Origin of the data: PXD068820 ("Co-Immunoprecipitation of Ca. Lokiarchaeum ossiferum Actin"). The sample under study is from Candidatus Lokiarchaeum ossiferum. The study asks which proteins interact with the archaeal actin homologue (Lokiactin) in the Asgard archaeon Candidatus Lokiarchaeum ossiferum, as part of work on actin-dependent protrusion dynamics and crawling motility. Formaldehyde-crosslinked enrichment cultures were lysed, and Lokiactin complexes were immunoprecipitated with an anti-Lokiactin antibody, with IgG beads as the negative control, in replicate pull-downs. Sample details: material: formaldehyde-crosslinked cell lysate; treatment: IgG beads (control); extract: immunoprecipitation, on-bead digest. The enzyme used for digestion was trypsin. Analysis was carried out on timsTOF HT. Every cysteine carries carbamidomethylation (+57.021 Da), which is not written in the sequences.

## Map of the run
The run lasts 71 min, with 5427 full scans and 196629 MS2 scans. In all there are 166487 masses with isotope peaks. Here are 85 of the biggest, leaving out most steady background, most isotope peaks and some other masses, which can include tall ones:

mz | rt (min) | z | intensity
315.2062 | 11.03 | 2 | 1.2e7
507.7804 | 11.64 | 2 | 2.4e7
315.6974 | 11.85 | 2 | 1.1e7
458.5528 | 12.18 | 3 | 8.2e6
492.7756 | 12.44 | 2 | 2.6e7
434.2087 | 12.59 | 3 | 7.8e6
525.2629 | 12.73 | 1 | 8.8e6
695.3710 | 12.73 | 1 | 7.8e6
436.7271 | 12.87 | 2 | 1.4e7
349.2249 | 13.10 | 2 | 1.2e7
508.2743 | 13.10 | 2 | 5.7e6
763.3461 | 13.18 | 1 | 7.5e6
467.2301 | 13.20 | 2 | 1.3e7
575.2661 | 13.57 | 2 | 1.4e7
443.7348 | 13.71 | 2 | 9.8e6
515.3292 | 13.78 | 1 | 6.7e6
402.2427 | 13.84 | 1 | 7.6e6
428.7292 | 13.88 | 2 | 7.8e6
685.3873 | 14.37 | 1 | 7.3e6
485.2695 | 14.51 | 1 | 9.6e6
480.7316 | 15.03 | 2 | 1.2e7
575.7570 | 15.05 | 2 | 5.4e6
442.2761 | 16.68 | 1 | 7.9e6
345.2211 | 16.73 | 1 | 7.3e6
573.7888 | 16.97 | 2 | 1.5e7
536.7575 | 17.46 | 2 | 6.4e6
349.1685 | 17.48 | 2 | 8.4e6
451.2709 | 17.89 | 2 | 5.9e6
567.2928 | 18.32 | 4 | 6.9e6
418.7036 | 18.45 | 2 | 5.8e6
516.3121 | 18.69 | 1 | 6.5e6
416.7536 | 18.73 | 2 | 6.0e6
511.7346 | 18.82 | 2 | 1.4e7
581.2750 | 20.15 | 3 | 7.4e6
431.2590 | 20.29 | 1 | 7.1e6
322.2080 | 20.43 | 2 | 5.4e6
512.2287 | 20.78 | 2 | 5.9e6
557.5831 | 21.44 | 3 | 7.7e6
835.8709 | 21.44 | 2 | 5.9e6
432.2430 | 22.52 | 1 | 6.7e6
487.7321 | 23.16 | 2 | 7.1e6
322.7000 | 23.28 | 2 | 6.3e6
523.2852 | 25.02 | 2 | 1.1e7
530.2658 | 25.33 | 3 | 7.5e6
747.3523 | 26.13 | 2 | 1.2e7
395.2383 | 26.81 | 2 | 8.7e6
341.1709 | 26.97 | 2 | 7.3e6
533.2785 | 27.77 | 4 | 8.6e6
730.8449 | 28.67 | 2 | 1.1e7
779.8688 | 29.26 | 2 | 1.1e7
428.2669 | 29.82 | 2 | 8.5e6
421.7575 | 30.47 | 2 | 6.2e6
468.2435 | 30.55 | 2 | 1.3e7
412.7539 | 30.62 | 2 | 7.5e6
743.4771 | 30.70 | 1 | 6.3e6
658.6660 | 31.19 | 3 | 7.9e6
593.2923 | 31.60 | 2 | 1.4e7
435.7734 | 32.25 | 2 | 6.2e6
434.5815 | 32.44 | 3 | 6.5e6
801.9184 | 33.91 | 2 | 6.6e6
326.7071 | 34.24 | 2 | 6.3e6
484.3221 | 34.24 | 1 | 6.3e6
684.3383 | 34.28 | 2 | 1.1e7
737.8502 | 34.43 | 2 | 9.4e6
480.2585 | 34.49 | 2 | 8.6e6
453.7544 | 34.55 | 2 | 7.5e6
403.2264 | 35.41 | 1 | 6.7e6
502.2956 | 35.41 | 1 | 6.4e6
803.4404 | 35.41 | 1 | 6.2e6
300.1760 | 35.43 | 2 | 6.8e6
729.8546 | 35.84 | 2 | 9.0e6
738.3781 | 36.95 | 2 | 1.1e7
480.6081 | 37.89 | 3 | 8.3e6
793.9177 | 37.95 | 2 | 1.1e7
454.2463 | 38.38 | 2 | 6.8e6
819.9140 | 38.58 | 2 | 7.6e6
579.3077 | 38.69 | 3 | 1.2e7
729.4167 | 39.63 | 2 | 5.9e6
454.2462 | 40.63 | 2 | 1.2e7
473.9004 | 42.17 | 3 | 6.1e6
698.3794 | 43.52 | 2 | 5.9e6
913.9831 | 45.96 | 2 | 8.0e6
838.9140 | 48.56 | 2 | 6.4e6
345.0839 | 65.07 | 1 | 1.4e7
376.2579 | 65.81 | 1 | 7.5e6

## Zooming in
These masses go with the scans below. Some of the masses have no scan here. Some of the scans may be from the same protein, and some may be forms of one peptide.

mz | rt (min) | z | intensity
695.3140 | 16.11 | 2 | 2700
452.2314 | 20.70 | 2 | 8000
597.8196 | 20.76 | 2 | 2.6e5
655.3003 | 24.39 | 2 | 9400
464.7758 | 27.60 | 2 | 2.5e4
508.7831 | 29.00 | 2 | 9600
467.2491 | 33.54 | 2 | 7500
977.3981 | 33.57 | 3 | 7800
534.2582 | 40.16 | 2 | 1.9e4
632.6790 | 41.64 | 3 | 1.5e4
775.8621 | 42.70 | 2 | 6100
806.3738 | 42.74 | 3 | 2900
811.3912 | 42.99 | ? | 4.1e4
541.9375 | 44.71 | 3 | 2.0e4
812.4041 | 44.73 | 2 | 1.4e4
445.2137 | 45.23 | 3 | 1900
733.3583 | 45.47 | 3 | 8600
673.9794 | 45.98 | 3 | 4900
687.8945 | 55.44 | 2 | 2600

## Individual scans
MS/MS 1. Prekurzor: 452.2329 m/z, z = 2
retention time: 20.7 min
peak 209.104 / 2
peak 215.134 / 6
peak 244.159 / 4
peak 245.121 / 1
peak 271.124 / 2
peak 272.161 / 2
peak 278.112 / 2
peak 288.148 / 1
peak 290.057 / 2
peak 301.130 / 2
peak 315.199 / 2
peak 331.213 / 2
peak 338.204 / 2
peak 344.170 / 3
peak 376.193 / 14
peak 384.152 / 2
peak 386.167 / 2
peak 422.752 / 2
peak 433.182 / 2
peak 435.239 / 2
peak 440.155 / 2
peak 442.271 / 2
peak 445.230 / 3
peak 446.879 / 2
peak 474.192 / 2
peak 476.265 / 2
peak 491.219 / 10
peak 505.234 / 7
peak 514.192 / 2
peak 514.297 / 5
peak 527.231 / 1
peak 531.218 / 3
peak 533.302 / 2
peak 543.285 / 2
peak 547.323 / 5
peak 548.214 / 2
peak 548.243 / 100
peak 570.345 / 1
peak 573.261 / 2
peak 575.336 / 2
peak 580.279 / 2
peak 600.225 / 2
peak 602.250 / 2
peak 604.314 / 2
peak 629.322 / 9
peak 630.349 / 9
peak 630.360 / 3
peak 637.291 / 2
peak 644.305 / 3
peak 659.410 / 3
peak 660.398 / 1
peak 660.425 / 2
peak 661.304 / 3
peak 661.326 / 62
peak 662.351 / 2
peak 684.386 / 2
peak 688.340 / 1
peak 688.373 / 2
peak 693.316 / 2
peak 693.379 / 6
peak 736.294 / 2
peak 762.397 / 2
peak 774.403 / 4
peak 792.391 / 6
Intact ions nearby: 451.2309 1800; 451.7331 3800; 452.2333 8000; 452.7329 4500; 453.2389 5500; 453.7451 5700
Matched peaks: y3 +NSR = 376.193, y4 +D = 491.219, y5 +G = 548.243, y6 +I = 661.326, y7 +L = 774.403, y2-17 = 245.121, y4-17 = 474.192, y5-17 = 531.218, y6-17 = 644.305, b3-18 = 338.204
Ranked matches: {"ELIGDNSR": "99%"}

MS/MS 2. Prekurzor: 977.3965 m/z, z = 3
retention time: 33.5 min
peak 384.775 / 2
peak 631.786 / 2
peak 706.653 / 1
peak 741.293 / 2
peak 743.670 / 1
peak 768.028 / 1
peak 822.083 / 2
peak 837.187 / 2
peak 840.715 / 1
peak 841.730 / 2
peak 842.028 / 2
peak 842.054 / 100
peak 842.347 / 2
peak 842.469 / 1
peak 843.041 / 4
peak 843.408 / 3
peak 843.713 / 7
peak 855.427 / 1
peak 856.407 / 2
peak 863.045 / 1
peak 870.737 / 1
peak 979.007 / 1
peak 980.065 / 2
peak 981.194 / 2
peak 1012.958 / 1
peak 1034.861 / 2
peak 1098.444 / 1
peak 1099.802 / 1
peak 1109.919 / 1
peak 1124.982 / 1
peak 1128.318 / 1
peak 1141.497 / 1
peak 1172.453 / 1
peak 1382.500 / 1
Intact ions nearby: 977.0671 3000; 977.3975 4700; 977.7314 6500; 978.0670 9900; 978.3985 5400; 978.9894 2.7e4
Matched peaks: none
Ranked matches: unassigned

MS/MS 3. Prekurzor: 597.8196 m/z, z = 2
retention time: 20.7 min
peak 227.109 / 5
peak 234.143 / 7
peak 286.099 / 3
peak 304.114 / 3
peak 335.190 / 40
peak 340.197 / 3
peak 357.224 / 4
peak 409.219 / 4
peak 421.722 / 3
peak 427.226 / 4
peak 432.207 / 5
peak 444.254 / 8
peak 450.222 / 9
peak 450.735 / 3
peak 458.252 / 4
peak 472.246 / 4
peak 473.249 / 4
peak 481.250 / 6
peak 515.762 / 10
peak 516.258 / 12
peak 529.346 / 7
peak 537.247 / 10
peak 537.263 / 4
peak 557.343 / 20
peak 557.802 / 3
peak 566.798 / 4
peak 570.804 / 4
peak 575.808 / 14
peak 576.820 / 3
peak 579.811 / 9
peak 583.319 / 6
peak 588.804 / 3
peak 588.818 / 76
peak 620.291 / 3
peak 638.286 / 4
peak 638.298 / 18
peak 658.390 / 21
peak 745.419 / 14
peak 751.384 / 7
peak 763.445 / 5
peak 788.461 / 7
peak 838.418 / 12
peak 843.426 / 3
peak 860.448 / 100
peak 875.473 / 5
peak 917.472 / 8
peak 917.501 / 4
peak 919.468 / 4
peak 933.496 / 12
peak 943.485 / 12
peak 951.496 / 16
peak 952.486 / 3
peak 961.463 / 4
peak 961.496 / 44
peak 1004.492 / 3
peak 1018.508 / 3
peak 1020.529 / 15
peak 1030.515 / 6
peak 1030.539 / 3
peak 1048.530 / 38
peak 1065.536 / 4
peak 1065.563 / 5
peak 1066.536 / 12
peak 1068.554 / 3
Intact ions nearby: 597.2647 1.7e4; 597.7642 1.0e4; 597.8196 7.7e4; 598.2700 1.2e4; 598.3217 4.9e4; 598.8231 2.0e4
Matched peaks: y2 +SK = 234.143, y3 +T = 335.190, y4 +D = 450.222, y5 +S = 537.247, y6 +T = 638.298, y7 +I = 751.384, y8 +S = 838.418, y9 +I = 951.496, b3 +SRI = 357.224, b4 +S = 444.254, b5 +I = 557.343, b6 +T = 658.390, b7 +S = 745.419, b8 +D = 860.448, b9 +T = 961.496, b9^2+ = 481.250, b10 +S = 1048.530, y4-18 = 432.207, y6-18 = 620.291, y9-18 = 933.496, b3-17 = 340.197, b4-17 = 427.226, b8-17 = 843.426, b8-18^2+ = 421.722, b9-18 = 943.485, b9-18^2+ = 472.246, b10-18 = 1030.515, b10-18^2+ = 515.762, b10-17^2+ = 516.258, a5 = 529.346, a10 = 1020.529, precursor-18^2+ = 588.818, internal-TSD = 304.114
Ranked matches: {"SRISITSDTSK": "75%", "something unlisted": "25%"}

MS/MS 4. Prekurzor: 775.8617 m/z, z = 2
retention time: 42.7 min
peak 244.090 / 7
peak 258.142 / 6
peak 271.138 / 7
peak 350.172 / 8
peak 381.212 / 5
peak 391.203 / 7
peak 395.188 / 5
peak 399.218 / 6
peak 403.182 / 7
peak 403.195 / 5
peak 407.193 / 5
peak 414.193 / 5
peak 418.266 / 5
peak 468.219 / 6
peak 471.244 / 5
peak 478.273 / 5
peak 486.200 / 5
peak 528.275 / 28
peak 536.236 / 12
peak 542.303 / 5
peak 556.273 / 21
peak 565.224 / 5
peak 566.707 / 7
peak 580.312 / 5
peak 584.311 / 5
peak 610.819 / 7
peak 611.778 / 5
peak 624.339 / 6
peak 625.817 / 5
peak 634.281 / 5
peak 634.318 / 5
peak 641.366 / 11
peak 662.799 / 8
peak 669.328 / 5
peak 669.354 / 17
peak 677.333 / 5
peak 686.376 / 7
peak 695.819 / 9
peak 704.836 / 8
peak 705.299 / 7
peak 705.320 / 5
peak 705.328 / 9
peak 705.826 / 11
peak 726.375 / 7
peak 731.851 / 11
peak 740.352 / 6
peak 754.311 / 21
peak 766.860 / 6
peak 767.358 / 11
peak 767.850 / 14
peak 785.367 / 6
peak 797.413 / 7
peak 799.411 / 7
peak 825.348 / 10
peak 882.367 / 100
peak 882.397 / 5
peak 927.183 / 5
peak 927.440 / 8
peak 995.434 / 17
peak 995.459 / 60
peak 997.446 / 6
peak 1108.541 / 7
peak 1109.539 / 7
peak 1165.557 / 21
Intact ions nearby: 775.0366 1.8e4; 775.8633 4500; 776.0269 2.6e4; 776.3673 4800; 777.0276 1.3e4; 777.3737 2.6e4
Matched peaks: y3 +MEK = 407.193, y4 +E = 536.236, y6 +SM = 754.311, y7 +A = 825.348, y8 +G = 882.367, y9 +L = 995.459, y10 +L = 1108.541, y11 +G = 1165.557, y14^2+ +AQD = 740.352, b3 +AAQ = 271.138, b6 +DGL = 556.273, b7 +L = 669.354, b8 +G = 726.375, b9 +A = 797.413, y2-18 = 258.142, y13-18^2+ = 695.819, a6 = 528.275, precursor-18^2+ = 766.860, precursor-17^2+ = 767.358, internal-QD = 244.090, y10 M+1 = 1109.539
Ranked matches: {"AAQDGLLGASMEMEK": "99%"}

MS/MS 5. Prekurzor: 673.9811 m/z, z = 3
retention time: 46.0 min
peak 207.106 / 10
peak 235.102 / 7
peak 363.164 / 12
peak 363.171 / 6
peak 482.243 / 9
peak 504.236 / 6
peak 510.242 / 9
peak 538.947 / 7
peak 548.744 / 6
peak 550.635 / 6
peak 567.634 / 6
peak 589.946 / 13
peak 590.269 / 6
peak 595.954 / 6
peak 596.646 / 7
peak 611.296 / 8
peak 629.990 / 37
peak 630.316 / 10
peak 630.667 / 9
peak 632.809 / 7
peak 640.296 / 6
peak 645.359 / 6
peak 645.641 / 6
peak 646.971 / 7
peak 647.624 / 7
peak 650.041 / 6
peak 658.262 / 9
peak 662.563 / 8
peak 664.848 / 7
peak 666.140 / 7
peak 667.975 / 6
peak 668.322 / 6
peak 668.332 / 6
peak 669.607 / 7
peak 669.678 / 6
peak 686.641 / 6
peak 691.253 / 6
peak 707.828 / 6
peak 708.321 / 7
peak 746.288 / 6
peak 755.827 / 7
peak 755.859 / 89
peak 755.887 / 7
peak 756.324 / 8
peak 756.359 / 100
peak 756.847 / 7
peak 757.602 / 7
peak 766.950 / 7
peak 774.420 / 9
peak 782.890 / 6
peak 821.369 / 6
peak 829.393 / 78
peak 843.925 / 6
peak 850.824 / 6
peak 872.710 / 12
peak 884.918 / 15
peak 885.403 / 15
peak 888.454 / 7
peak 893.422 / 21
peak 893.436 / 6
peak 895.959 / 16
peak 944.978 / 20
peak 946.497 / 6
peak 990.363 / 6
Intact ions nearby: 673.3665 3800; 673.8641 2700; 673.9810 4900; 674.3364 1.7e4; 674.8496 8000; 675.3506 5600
Matched peaks: y7 = 774.420, y8 +N = 888.454, y13^2+ = 755.859, y14^2+ +F = 829.393, y15^2+ +Q = 893.422, y15^3+ = 595.954, b3 +SFQ = 363.164, y15-17^2+ = 884.918, precursor-18^3+ = 667.975, y13^2+ M+1 = 756.359
Ranked matches: {"SFQFPDICHNVNVEGTR": "90%"}

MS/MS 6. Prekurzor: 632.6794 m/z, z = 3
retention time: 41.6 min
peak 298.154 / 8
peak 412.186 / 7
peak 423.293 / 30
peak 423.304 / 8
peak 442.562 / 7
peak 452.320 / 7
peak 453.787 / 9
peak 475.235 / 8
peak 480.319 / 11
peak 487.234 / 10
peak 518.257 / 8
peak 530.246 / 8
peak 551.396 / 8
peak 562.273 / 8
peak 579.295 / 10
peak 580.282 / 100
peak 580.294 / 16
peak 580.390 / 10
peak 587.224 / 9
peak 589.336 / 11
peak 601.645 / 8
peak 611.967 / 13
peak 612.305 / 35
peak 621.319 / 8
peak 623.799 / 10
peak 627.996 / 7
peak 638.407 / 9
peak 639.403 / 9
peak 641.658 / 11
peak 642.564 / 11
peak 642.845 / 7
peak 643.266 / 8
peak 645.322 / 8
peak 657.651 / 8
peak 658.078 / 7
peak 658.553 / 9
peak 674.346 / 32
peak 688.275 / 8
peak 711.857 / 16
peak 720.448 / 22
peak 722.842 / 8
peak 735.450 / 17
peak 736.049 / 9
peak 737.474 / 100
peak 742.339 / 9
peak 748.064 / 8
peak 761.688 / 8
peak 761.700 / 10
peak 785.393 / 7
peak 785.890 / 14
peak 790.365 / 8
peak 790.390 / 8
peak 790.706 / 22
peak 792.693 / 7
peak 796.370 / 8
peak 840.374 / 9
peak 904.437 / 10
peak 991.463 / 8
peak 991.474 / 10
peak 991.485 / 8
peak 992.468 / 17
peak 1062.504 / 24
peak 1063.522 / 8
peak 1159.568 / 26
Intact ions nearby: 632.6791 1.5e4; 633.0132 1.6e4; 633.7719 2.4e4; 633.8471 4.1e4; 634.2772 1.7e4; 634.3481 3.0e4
Matched peaks: y6 = 674.346, y8 +TE = 904.437, y9 +S = 991.474, y10 +A = 1062.504, y11 +P = 1159.568, y11^2+ = 580.282, b5 = 638.407, b6 +V = 737.474, y7-18 = 785.393, y9-18^2+ = 487.234, b2-17 = 298.154, b6-17 = 720.448, internal-KPLL = 452.320
Ranked matches: {"WKPLLVPASTENVNEAK": "90%"}

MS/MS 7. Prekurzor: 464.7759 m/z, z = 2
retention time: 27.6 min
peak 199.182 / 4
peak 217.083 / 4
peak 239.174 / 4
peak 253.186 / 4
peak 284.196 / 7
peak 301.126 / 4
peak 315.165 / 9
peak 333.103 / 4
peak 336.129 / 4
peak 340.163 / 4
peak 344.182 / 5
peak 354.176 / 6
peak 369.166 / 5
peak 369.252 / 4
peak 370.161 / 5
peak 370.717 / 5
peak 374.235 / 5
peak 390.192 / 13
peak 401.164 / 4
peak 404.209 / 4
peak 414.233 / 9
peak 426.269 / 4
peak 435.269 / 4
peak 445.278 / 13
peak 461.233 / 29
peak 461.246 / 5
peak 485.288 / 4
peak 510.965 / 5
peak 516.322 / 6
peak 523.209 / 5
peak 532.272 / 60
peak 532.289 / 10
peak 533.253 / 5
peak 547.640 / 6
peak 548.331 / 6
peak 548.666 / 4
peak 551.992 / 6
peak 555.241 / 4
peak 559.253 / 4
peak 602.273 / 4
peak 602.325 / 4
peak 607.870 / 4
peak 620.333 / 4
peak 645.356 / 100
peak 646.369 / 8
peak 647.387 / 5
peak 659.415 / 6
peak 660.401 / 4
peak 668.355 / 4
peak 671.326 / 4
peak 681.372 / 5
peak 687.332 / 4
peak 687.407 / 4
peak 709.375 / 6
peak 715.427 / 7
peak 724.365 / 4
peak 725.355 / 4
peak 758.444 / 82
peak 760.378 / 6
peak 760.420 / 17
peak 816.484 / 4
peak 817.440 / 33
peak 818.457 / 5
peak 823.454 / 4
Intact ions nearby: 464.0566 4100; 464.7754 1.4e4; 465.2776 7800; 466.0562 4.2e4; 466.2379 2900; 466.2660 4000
Matched peaks: y4 = 390.192, y5 +A = 461.233, y6 +A = 532.272, y7 +L = 645.356, y8 +I = 758.444, b3 +AVI = 284.196, y3-18 = 315.165, y8-18^2+ = 370.717, internal-ILAA = 369.252
Ranked matches: {"AVILAAGEGK": "90%"}

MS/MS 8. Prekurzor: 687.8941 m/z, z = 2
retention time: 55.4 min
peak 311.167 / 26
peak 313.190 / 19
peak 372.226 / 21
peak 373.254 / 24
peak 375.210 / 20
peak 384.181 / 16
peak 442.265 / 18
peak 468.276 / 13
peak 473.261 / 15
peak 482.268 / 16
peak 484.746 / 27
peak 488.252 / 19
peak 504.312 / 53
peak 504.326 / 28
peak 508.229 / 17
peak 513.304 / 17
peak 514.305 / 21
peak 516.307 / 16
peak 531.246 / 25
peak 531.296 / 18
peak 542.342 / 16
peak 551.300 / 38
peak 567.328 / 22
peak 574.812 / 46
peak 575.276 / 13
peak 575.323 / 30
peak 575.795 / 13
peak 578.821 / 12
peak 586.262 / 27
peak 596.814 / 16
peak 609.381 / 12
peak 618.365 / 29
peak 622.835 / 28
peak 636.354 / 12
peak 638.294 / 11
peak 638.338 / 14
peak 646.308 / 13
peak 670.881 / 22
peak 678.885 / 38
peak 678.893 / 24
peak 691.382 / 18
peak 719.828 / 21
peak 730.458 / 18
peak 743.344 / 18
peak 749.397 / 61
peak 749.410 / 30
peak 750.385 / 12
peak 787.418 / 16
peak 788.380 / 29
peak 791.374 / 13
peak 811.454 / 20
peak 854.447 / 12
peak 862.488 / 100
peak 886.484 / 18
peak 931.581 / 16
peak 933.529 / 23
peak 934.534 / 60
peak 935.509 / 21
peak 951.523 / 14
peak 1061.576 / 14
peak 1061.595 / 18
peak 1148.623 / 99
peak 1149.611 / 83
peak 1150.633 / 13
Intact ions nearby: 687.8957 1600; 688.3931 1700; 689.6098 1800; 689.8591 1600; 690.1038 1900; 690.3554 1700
Matched peaks: y4 = 504.312, y5 +N = 618.365, y6 +M = 749.397, y6^2+ = 375.210, y7 +I = 862.488, y8 +A = 933.529, y9 +Q = 1061.576, y9^2+ = 531.296, y10 +S = 1148.623, y10^2+ = 574.812, b4 = 442.265, b5 +A = 513.304, y11-17^2+ = 622.835, b8-17 = 854.447, precursor-18^2+ = 678.893, internal-QAI = 313.190
Ranked matches: {"LLSQAIMNPFIK": "99%"}

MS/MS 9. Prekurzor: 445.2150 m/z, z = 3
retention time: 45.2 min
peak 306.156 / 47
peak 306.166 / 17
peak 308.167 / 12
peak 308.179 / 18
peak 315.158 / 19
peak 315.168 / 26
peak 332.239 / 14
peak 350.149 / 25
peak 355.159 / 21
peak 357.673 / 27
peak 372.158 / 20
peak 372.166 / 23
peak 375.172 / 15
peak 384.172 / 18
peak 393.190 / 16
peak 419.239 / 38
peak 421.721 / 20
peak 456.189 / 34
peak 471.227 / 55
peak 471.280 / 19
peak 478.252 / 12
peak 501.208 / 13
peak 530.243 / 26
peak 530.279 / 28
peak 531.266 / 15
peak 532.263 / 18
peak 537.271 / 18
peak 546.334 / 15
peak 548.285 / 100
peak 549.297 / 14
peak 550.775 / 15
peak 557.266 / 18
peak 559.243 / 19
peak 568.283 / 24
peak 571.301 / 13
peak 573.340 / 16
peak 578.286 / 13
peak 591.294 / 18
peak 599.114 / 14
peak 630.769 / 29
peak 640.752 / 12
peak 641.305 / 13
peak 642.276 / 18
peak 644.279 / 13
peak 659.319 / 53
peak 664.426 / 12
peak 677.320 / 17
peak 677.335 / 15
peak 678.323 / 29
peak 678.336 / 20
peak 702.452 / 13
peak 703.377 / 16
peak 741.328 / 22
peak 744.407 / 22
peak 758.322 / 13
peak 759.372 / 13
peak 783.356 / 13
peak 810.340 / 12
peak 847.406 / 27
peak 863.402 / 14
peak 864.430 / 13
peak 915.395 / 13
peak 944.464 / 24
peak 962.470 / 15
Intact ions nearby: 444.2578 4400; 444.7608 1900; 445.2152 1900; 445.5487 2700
Matched peaks: y2 +MR = 306.156, y3 +L = 419.239, y4 +E = 548.285, y5 +E = 677.335, y6 +W = 863.402, y7 +V = 962.470, b3 +YAH = 372.166, b4 +V = 471.227, b7 +WEE = 915.395, y4-18 = 530.279, y4-17 = 531.266, y5-18 = 659.319, y7-18 = 944.464
Ranked matches: {"YAHVWEELMR": "99%"}

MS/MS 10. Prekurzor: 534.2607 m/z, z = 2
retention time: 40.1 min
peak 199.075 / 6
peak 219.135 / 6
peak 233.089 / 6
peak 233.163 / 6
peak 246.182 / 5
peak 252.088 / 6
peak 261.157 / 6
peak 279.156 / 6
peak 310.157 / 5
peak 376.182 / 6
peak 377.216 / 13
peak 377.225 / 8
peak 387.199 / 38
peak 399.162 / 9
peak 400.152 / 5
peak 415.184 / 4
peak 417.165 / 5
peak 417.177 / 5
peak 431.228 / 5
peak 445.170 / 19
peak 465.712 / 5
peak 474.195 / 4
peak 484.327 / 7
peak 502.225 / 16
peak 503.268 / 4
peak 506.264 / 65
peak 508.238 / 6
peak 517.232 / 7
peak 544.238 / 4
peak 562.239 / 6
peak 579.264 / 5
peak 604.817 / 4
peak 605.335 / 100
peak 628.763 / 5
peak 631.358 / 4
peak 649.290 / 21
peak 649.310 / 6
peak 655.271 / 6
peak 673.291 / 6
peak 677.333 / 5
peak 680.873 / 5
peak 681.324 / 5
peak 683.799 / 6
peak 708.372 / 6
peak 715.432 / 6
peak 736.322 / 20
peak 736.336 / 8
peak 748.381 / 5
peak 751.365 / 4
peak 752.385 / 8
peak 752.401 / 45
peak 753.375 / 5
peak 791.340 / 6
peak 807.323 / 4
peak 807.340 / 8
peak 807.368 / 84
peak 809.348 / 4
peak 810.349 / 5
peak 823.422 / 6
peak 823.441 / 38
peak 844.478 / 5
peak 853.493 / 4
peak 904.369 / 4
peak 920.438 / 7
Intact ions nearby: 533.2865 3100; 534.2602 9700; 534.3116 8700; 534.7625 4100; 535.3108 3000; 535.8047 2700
Matched peaks: y3 +PDR = 387.199, y4 +D = 502.225, y5 +F = 649.290, y6 +S = 736.322, y7 +A = 807.368, y8 +L = 920.438, b2 +FL = 261.157, b6 = 681.324, a2 = 233.163
Ranked matches: {"FLASFDPDR": "99%"}

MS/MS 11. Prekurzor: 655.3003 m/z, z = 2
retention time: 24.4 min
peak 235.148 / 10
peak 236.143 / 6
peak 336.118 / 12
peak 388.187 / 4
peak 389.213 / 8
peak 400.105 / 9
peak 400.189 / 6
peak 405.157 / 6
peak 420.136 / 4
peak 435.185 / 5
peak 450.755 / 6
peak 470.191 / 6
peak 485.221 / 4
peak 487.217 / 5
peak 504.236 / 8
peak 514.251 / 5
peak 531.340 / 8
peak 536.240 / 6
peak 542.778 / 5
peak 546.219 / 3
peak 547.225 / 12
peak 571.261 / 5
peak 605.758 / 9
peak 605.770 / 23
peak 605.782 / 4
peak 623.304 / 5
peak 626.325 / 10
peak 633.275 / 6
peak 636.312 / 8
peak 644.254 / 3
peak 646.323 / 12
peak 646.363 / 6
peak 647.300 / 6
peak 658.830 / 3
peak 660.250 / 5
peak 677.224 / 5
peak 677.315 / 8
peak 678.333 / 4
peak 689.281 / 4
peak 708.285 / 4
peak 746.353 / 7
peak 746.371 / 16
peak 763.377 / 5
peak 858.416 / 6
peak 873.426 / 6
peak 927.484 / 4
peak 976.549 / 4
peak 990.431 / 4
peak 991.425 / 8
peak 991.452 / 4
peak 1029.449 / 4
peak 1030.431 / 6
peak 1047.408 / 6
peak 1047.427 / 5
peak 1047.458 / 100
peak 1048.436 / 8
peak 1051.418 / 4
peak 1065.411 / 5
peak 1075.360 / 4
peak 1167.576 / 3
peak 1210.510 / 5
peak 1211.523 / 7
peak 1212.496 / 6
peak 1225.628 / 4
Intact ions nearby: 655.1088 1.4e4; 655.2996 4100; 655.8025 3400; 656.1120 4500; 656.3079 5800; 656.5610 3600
Matched peaks: y3 +NQK = 389.213, y4 +D = 504.236, y5 +E = 633.275, y6 +L = 746.371, y8 +DE = 990.431, y9 +G = 1047.458, y10 +Y = 1210.510, y10^2+ = 605.770, b4 = 435.185, b6 +EL = 677.315, y4-17 = 487.217, y9-18 = 1029.449, y9-17 = 1030.431, b5-18 = 546.219, a2 = 235.148, internal-YGD = 336.118, y10 M+1 = 1211.523
Ranked matches: {"VYGDELEDNQK": "99%"}

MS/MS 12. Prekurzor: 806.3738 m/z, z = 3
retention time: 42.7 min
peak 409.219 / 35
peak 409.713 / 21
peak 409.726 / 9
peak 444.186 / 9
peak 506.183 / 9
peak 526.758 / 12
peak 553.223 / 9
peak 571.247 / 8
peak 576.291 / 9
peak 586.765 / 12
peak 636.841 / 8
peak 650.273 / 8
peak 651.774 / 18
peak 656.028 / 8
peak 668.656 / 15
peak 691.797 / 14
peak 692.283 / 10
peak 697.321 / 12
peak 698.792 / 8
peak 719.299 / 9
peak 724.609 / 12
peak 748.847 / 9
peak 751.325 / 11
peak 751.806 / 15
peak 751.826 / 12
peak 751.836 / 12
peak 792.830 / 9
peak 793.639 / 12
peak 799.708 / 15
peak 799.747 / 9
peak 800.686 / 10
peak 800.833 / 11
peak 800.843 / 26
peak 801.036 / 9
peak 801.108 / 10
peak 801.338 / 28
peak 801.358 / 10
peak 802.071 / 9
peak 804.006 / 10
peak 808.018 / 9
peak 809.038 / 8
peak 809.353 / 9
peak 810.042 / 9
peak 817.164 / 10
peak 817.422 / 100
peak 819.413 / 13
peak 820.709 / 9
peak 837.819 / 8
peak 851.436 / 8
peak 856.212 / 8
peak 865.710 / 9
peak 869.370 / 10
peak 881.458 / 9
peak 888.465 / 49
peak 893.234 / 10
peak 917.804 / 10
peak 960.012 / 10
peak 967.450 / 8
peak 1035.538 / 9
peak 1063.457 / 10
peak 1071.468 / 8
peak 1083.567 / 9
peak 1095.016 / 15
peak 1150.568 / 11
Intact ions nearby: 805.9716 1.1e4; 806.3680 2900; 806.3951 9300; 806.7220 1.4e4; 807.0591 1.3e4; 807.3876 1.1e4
Matched peaks: y7 = 817.422, y7^2+ = 409.219, y8 +A = 888.465, y9 +F = 1035.538, y13^2+ = 697.321, y21^2+ = 1063.457, b9 = 967.450, b14^2+ = 691.797, b16^2+ +FA = 800.843, b21^2+ = 1071.468, b6-18 = 576.291, precursor-17^3+ = 800.686, b16^2+ M+1 = 801.338
Ranked matches: {"KYGASSCNVGDEGGFAPALEMTR": "90%"}

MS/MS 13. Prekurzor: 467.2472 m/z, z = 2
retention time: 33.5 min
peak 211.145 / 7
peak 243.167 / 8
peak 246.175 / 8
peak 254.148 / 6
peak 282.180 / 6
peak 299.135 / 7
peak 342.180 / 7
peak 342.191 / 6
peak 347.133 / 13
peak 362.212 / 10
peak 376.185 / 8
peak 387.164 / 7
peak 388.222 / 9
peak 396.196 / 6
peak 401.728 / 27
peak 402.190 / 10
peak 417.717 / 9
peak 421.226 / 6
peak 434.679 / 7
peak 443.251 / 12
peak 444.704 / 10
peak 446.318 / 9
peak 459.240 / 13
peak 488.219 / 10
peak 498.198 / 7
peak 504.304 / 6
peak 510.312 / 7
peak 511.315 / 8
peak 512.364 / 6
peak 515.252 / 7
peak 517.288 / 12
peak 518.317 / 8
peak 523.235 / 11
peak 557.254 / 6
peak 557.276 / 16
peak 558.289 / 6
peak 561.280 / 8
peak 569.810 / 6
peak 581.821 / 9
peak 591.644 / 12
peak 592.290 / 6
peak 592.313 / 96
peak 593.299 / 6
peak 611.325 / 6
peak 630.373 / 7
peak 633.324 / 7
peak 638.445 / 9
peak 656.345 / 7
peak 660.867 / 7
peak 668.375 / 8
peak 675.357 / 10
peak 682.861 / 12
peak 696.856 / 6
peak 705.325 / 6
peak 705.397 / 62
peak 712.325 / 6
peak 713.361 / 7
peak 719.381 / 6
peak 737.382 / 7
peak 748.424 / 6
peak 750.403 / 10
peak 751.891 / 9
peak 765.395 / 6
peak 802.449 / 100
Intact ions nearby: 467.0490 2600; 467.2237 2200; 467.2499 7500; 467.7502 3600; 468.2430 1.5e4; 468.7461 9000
Matched peaks: y5 = 592.313, y6 +I = 705.397, y7 +P = 802.449, y7^2+ = 401.728, internal-PISMQ = 557.276, internal-PISMQV = 656.345
Ranked matches: {"MPISMQVK": "90%"}

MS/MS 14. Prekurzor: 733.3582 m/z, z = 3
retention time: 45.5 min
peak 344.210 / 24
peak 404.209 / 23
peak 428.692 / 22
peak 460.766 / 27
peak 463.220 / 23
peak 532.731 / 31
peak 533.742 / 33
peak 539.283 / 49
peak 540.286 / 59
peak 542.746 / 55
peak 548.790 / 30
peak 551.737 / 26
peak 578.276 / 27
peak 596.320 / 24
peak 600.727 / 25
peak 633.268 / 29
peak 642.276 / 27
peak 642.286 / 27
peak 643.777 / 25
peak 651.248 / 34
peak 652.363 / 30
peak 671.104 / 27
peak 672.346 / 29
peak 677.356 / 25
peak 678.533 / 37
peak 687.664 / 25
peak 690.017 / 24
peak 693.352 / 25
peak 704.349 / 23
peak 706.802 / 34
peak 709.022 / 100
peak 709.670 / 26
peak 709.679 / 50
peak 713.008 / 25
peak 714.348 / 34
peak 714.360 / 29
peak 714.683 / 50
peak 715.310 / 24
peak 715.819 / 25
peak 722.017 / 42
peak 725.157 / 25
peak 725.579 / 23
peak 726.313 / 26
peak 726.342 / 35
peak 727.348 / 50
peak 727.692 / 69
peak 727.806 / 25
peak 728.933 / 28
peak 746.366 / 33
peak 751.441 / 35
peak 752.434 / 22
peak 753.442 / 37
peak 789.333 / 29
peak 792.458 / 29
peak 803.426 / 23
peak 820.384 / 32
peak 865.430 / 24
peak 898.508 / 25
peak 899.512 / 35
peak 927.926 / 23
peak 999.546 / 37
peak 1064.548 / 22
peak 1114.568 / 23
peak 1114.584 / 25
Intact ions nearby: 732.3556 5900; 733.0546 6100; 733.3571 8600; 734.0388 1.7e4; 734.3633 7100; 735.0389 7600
Matched peaks: y5 = 539.283, y6 +I = 652.363, y7 +V = 751.441, y8 +F = 898.508, y9 +T = 999.546, y10 +D = 1114.584, y12^2+ +QT = 672.346, y19^3+ = 704.349, b10^2+ = 542.746, y10-18^2+ = 548.790, b10-18^2+ = 533.742, b12-17^2+ = 642.276, b13-18^2+ = 715.310, precursor-18^3+ = 727.348, precursor-17^3+ = 727.692, internal-DTFV = 463.220
Ranked matches: {"SFNHTGPNQTDTFVISSFAK": "90%"}

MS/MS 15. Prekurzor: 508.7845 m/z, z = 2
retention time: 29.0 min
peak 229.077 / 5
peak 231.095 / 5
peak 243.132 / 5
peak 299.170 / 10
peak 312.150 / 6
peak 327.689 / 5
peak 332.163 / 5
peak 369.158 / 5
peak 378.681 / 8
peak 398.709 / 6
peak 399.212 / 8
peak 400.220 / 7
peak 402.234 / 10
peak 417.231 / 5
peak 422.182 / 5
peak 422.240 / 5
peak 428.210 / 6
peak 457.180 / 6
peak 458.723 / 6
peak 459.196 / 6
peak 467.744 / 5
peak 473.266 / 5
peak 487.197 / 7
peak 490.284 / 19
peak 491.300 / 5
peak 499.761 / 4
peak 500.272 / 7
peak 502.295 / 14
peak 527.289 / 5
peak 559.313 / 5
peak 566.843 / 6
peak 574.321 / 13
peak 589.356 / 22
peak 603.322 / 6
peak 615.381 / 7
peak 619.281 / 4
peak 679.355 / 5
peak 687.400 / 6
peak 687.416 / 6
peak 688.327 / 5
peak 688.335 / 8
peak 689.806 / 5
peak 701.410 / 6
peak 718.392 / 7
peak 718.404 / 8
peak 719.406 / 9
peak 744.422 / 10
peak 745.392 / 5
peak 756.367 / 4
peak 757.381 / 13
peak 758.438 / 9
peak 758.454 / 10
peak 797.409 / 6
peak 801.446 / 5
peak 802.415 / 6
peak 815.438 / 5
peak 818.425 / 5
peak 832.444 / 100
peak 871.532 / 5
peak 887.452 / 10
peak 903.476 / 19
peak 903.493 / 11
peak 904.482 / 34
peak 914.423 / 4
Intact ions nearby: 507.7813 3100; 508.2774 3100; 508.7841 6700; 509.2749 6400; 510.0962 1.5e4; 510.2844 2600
Matched peaks: y4 = 490.284, y5 +V = 589.356, y6 +E = 718.404, y7 +N = 832.444, y8 +A = 903.476, b3 +LAN = 299.170, b4 +E = 428.210, b5 +V = 527.289, b7 +TE = 757.381, y4-17 = 473.266, a4 = 400.220, precursor-17^2+ = 500.272
Ranked matches: {"LANEVTELK": "99%"}

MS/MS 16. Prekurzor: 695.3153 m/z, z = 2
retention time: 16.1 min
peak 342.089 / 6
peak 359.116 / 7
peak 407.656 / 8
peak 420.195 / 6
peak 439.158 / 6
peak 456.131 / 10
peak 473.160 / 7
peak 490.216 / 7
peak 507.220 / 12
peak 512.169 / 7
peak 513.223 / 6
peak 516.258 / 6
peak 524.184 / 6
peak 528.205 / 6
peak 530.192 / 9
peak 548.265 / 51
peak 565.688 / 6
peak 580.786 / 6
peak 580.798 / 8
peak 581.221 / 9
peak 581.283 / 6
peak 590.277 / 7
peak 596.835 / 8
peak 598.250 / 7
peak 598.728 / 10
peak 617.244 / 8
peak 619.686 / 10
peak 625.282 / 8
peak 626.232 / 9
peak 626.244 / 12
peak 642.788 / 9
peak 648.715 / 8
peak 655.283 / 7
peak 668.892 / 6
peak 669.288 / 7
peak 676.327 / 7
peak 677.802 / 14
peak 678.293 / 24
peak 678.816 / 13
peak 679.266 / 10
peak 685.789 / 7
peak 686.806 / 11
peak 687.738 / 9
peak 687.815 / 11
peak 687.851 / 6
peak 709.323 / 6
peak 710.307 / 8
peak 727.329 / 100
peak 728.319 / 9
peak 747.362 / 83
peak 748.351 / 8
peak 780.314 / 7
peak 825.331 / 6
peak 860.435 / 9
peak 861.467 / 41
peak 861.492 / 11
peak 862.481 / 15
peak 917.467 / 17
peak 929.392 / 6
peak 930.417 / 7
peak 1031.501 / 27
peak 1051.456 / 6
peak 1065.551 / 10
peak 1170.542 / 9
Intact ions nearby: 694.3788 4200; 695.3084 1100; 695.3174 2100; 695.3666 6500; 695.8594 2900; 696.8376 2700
Matched peaks: y5 = 548.265, y6 +Q = 676.327, y7 +A = 747.362, y8 +L = 860.435, y9 +G = 917.467, y10 +N = 1031.501, y10^2+ = 516.258, y11^2+ +E = 580.786, b3 +DNE = 359.116, b4 +N = 473.160, b5 +G = 530.192, b9 = 929.392, b3-17 = 342.089, b4-17 = 456.131, b5-18 = 512.169, b6-17 = 626.244, b8-17 = 825.331, precursor-17^2+ = 686.806, y11^2+ M+1 = 581.283
Ranked matches: {"DNENGLAQSQGEK": "99%"}

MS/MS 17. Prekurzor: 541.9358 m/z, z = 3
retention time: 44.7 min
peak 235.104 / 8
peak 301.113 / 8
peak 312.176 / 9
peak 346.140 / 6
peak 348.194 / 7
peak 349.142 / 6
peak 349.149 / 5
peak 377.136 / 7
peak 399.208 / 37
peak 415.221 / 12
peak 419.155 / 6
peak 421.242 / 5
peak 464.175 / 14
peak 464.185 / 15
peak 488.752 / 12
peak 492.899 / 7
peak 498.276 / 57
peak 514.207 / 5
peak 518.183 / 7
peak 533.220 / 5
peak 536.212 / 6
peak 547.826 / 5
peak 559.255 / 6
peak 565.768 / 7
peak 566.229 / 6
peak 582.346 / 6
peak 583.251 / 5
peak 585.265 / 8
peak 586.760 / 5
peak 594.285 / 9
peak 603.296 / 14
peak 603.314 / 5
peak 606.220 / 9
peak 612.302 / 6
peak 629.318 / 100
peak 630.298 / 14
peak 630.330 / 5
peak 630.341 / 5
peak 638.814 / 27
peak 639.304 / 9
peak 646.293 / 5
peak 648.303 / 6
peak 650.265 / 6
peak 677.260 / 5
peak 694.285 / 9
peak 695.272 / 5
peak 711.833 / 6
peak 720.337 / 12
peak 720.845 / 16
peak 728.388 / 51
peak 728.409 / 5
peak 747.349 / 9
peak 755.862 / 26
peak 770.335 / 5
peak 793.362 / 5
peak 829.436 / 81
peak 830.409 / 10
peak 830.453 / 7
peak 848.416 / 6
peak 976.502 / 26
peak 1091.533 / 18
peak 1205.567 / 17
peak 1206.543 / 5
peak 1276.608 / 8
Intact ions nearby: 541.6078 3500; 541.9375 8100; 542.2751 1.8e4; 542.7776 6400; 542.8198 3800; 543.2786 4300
Matched peaks: y2 +HR = 312.176, y3 +S = 399.208, y4 +V = 498.276, y5 +M = 629.318, y6 +V = 728.388, y7 +T = 829.436, y7^2+ = 415.221, y8 +F = 976.502, y8^2+ = 488.752, y9 +D = 1091.533, y10 +N = 1205.567, y10^2+ = 603.296, y11 +A = 1276.608, y11^2+ = 638.814, y12^2+ +Y = 720.337, y13^2+ +A = 755.862, b3 +LAY = 348.194, b6 +AND = 648.303, y5-17 = 612.302, y10-18^2+ = 594.285, y12-17^2+ = 711.833, y13-17^2+ = 747.349, b6-18 = 630.298, internal-AND = 301.113, internal-YAN = 349.149, internal-YAND = 464.175, y12^2+ M+1 = 720.845
Ranked matches: {"LAYANDFTVMVSHR": "99%"}

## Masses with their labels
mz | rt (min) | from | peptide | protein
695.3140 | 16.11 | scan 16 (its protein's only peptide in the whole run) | DNENGLAQSQGEK | Chromosome partition protein Smc (A0ABY6HPT7) (rests on one peptide)
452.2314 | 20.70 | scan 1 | ELIGDNSR | GDP-mannose 4,6-dehydratase (A0ABY6HX93)
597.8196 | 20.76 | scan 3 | SRISITSDTSK (uncertain) | -
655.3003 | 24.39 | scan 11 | VYGDELEDNQK | Uncharacterized protein (A0ABY6I1P3)
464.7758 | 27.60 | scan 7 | AVILAAGEGK | Bifunctional protein GlmU (A0ABY6HJY3)
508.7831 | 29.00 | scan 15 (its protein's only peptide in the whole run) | LANEVTELK | Uncharacterized protein (A0ABY6HYZ8) (rests on one peptide)
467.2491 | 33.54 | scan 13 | MPISMQVK | Bifunctional protein GlmU (A0ABY6HJY3)
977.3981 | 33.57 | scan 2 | unknown | -
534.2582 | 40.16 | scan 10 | FLASFDPDR | rps2
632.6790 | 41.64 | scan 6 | WKPLLVPASTENVNEAK | ITIH4 of Bos taurus, a contaminant
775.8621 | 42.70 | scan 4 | AAQDGLLGASMEMEK | Chromosome partition protein Smc (A0ABY6HSP0)
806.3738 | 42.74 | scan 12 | KYGASSCNVGDEGGFAPALEMTR | eno
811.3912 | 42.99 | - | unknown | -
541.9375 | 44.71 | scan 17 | LAYANDFTVMVSHR | eno
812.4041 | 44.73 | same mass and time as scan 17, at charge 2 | LAYANDFTVMVSHR | eno
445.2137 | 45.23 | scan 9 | YAHVWEELMR | Acyltransferase (A0ABY6HMD7)
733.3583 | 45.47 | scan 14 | SFNHTGPNQTDTFVISSFAK | GDP-mannose 4,6-dehydratase (A0ABY6HX93)
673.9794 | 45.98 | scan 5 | SFQFPDICHNVNVEGTR | GDP-mannose 4,6-dehydratase (A0ABY6HX93)
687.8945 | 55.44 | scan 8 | LLSQAIMNPFIK | Chromosome partition protein Smc (A0ABY6HSP0)

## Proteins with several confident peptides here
- Scans 1, 5 and 14: 3 peptides of GDP-mannose 4,6-dehydratase (NEF87_004320, A0ABY6HX93). These scans cover residues 78-94, 166-185 and 273-280 of its 314 residues.
- Scans 4 and 8: 2 peptides of Chromosome partition protein Smc (NEF87_002810, A0ABY6HSP0). These scans cover residues 195-209 and 427-438 of its 443 residues.
- Scans 7 and 13: 2 peptides of Bifunctional protein GlmU (NEF87_000117, A0ABY6HJY3). These scans cover residues 6-15 and 368-375 of its 442 residues.
- Scans 12 and 17: 2 peptides of Enolase (eno, A0ABY6HQ76). These scans cover residues 202-224 and 361-374 of its 436 residues.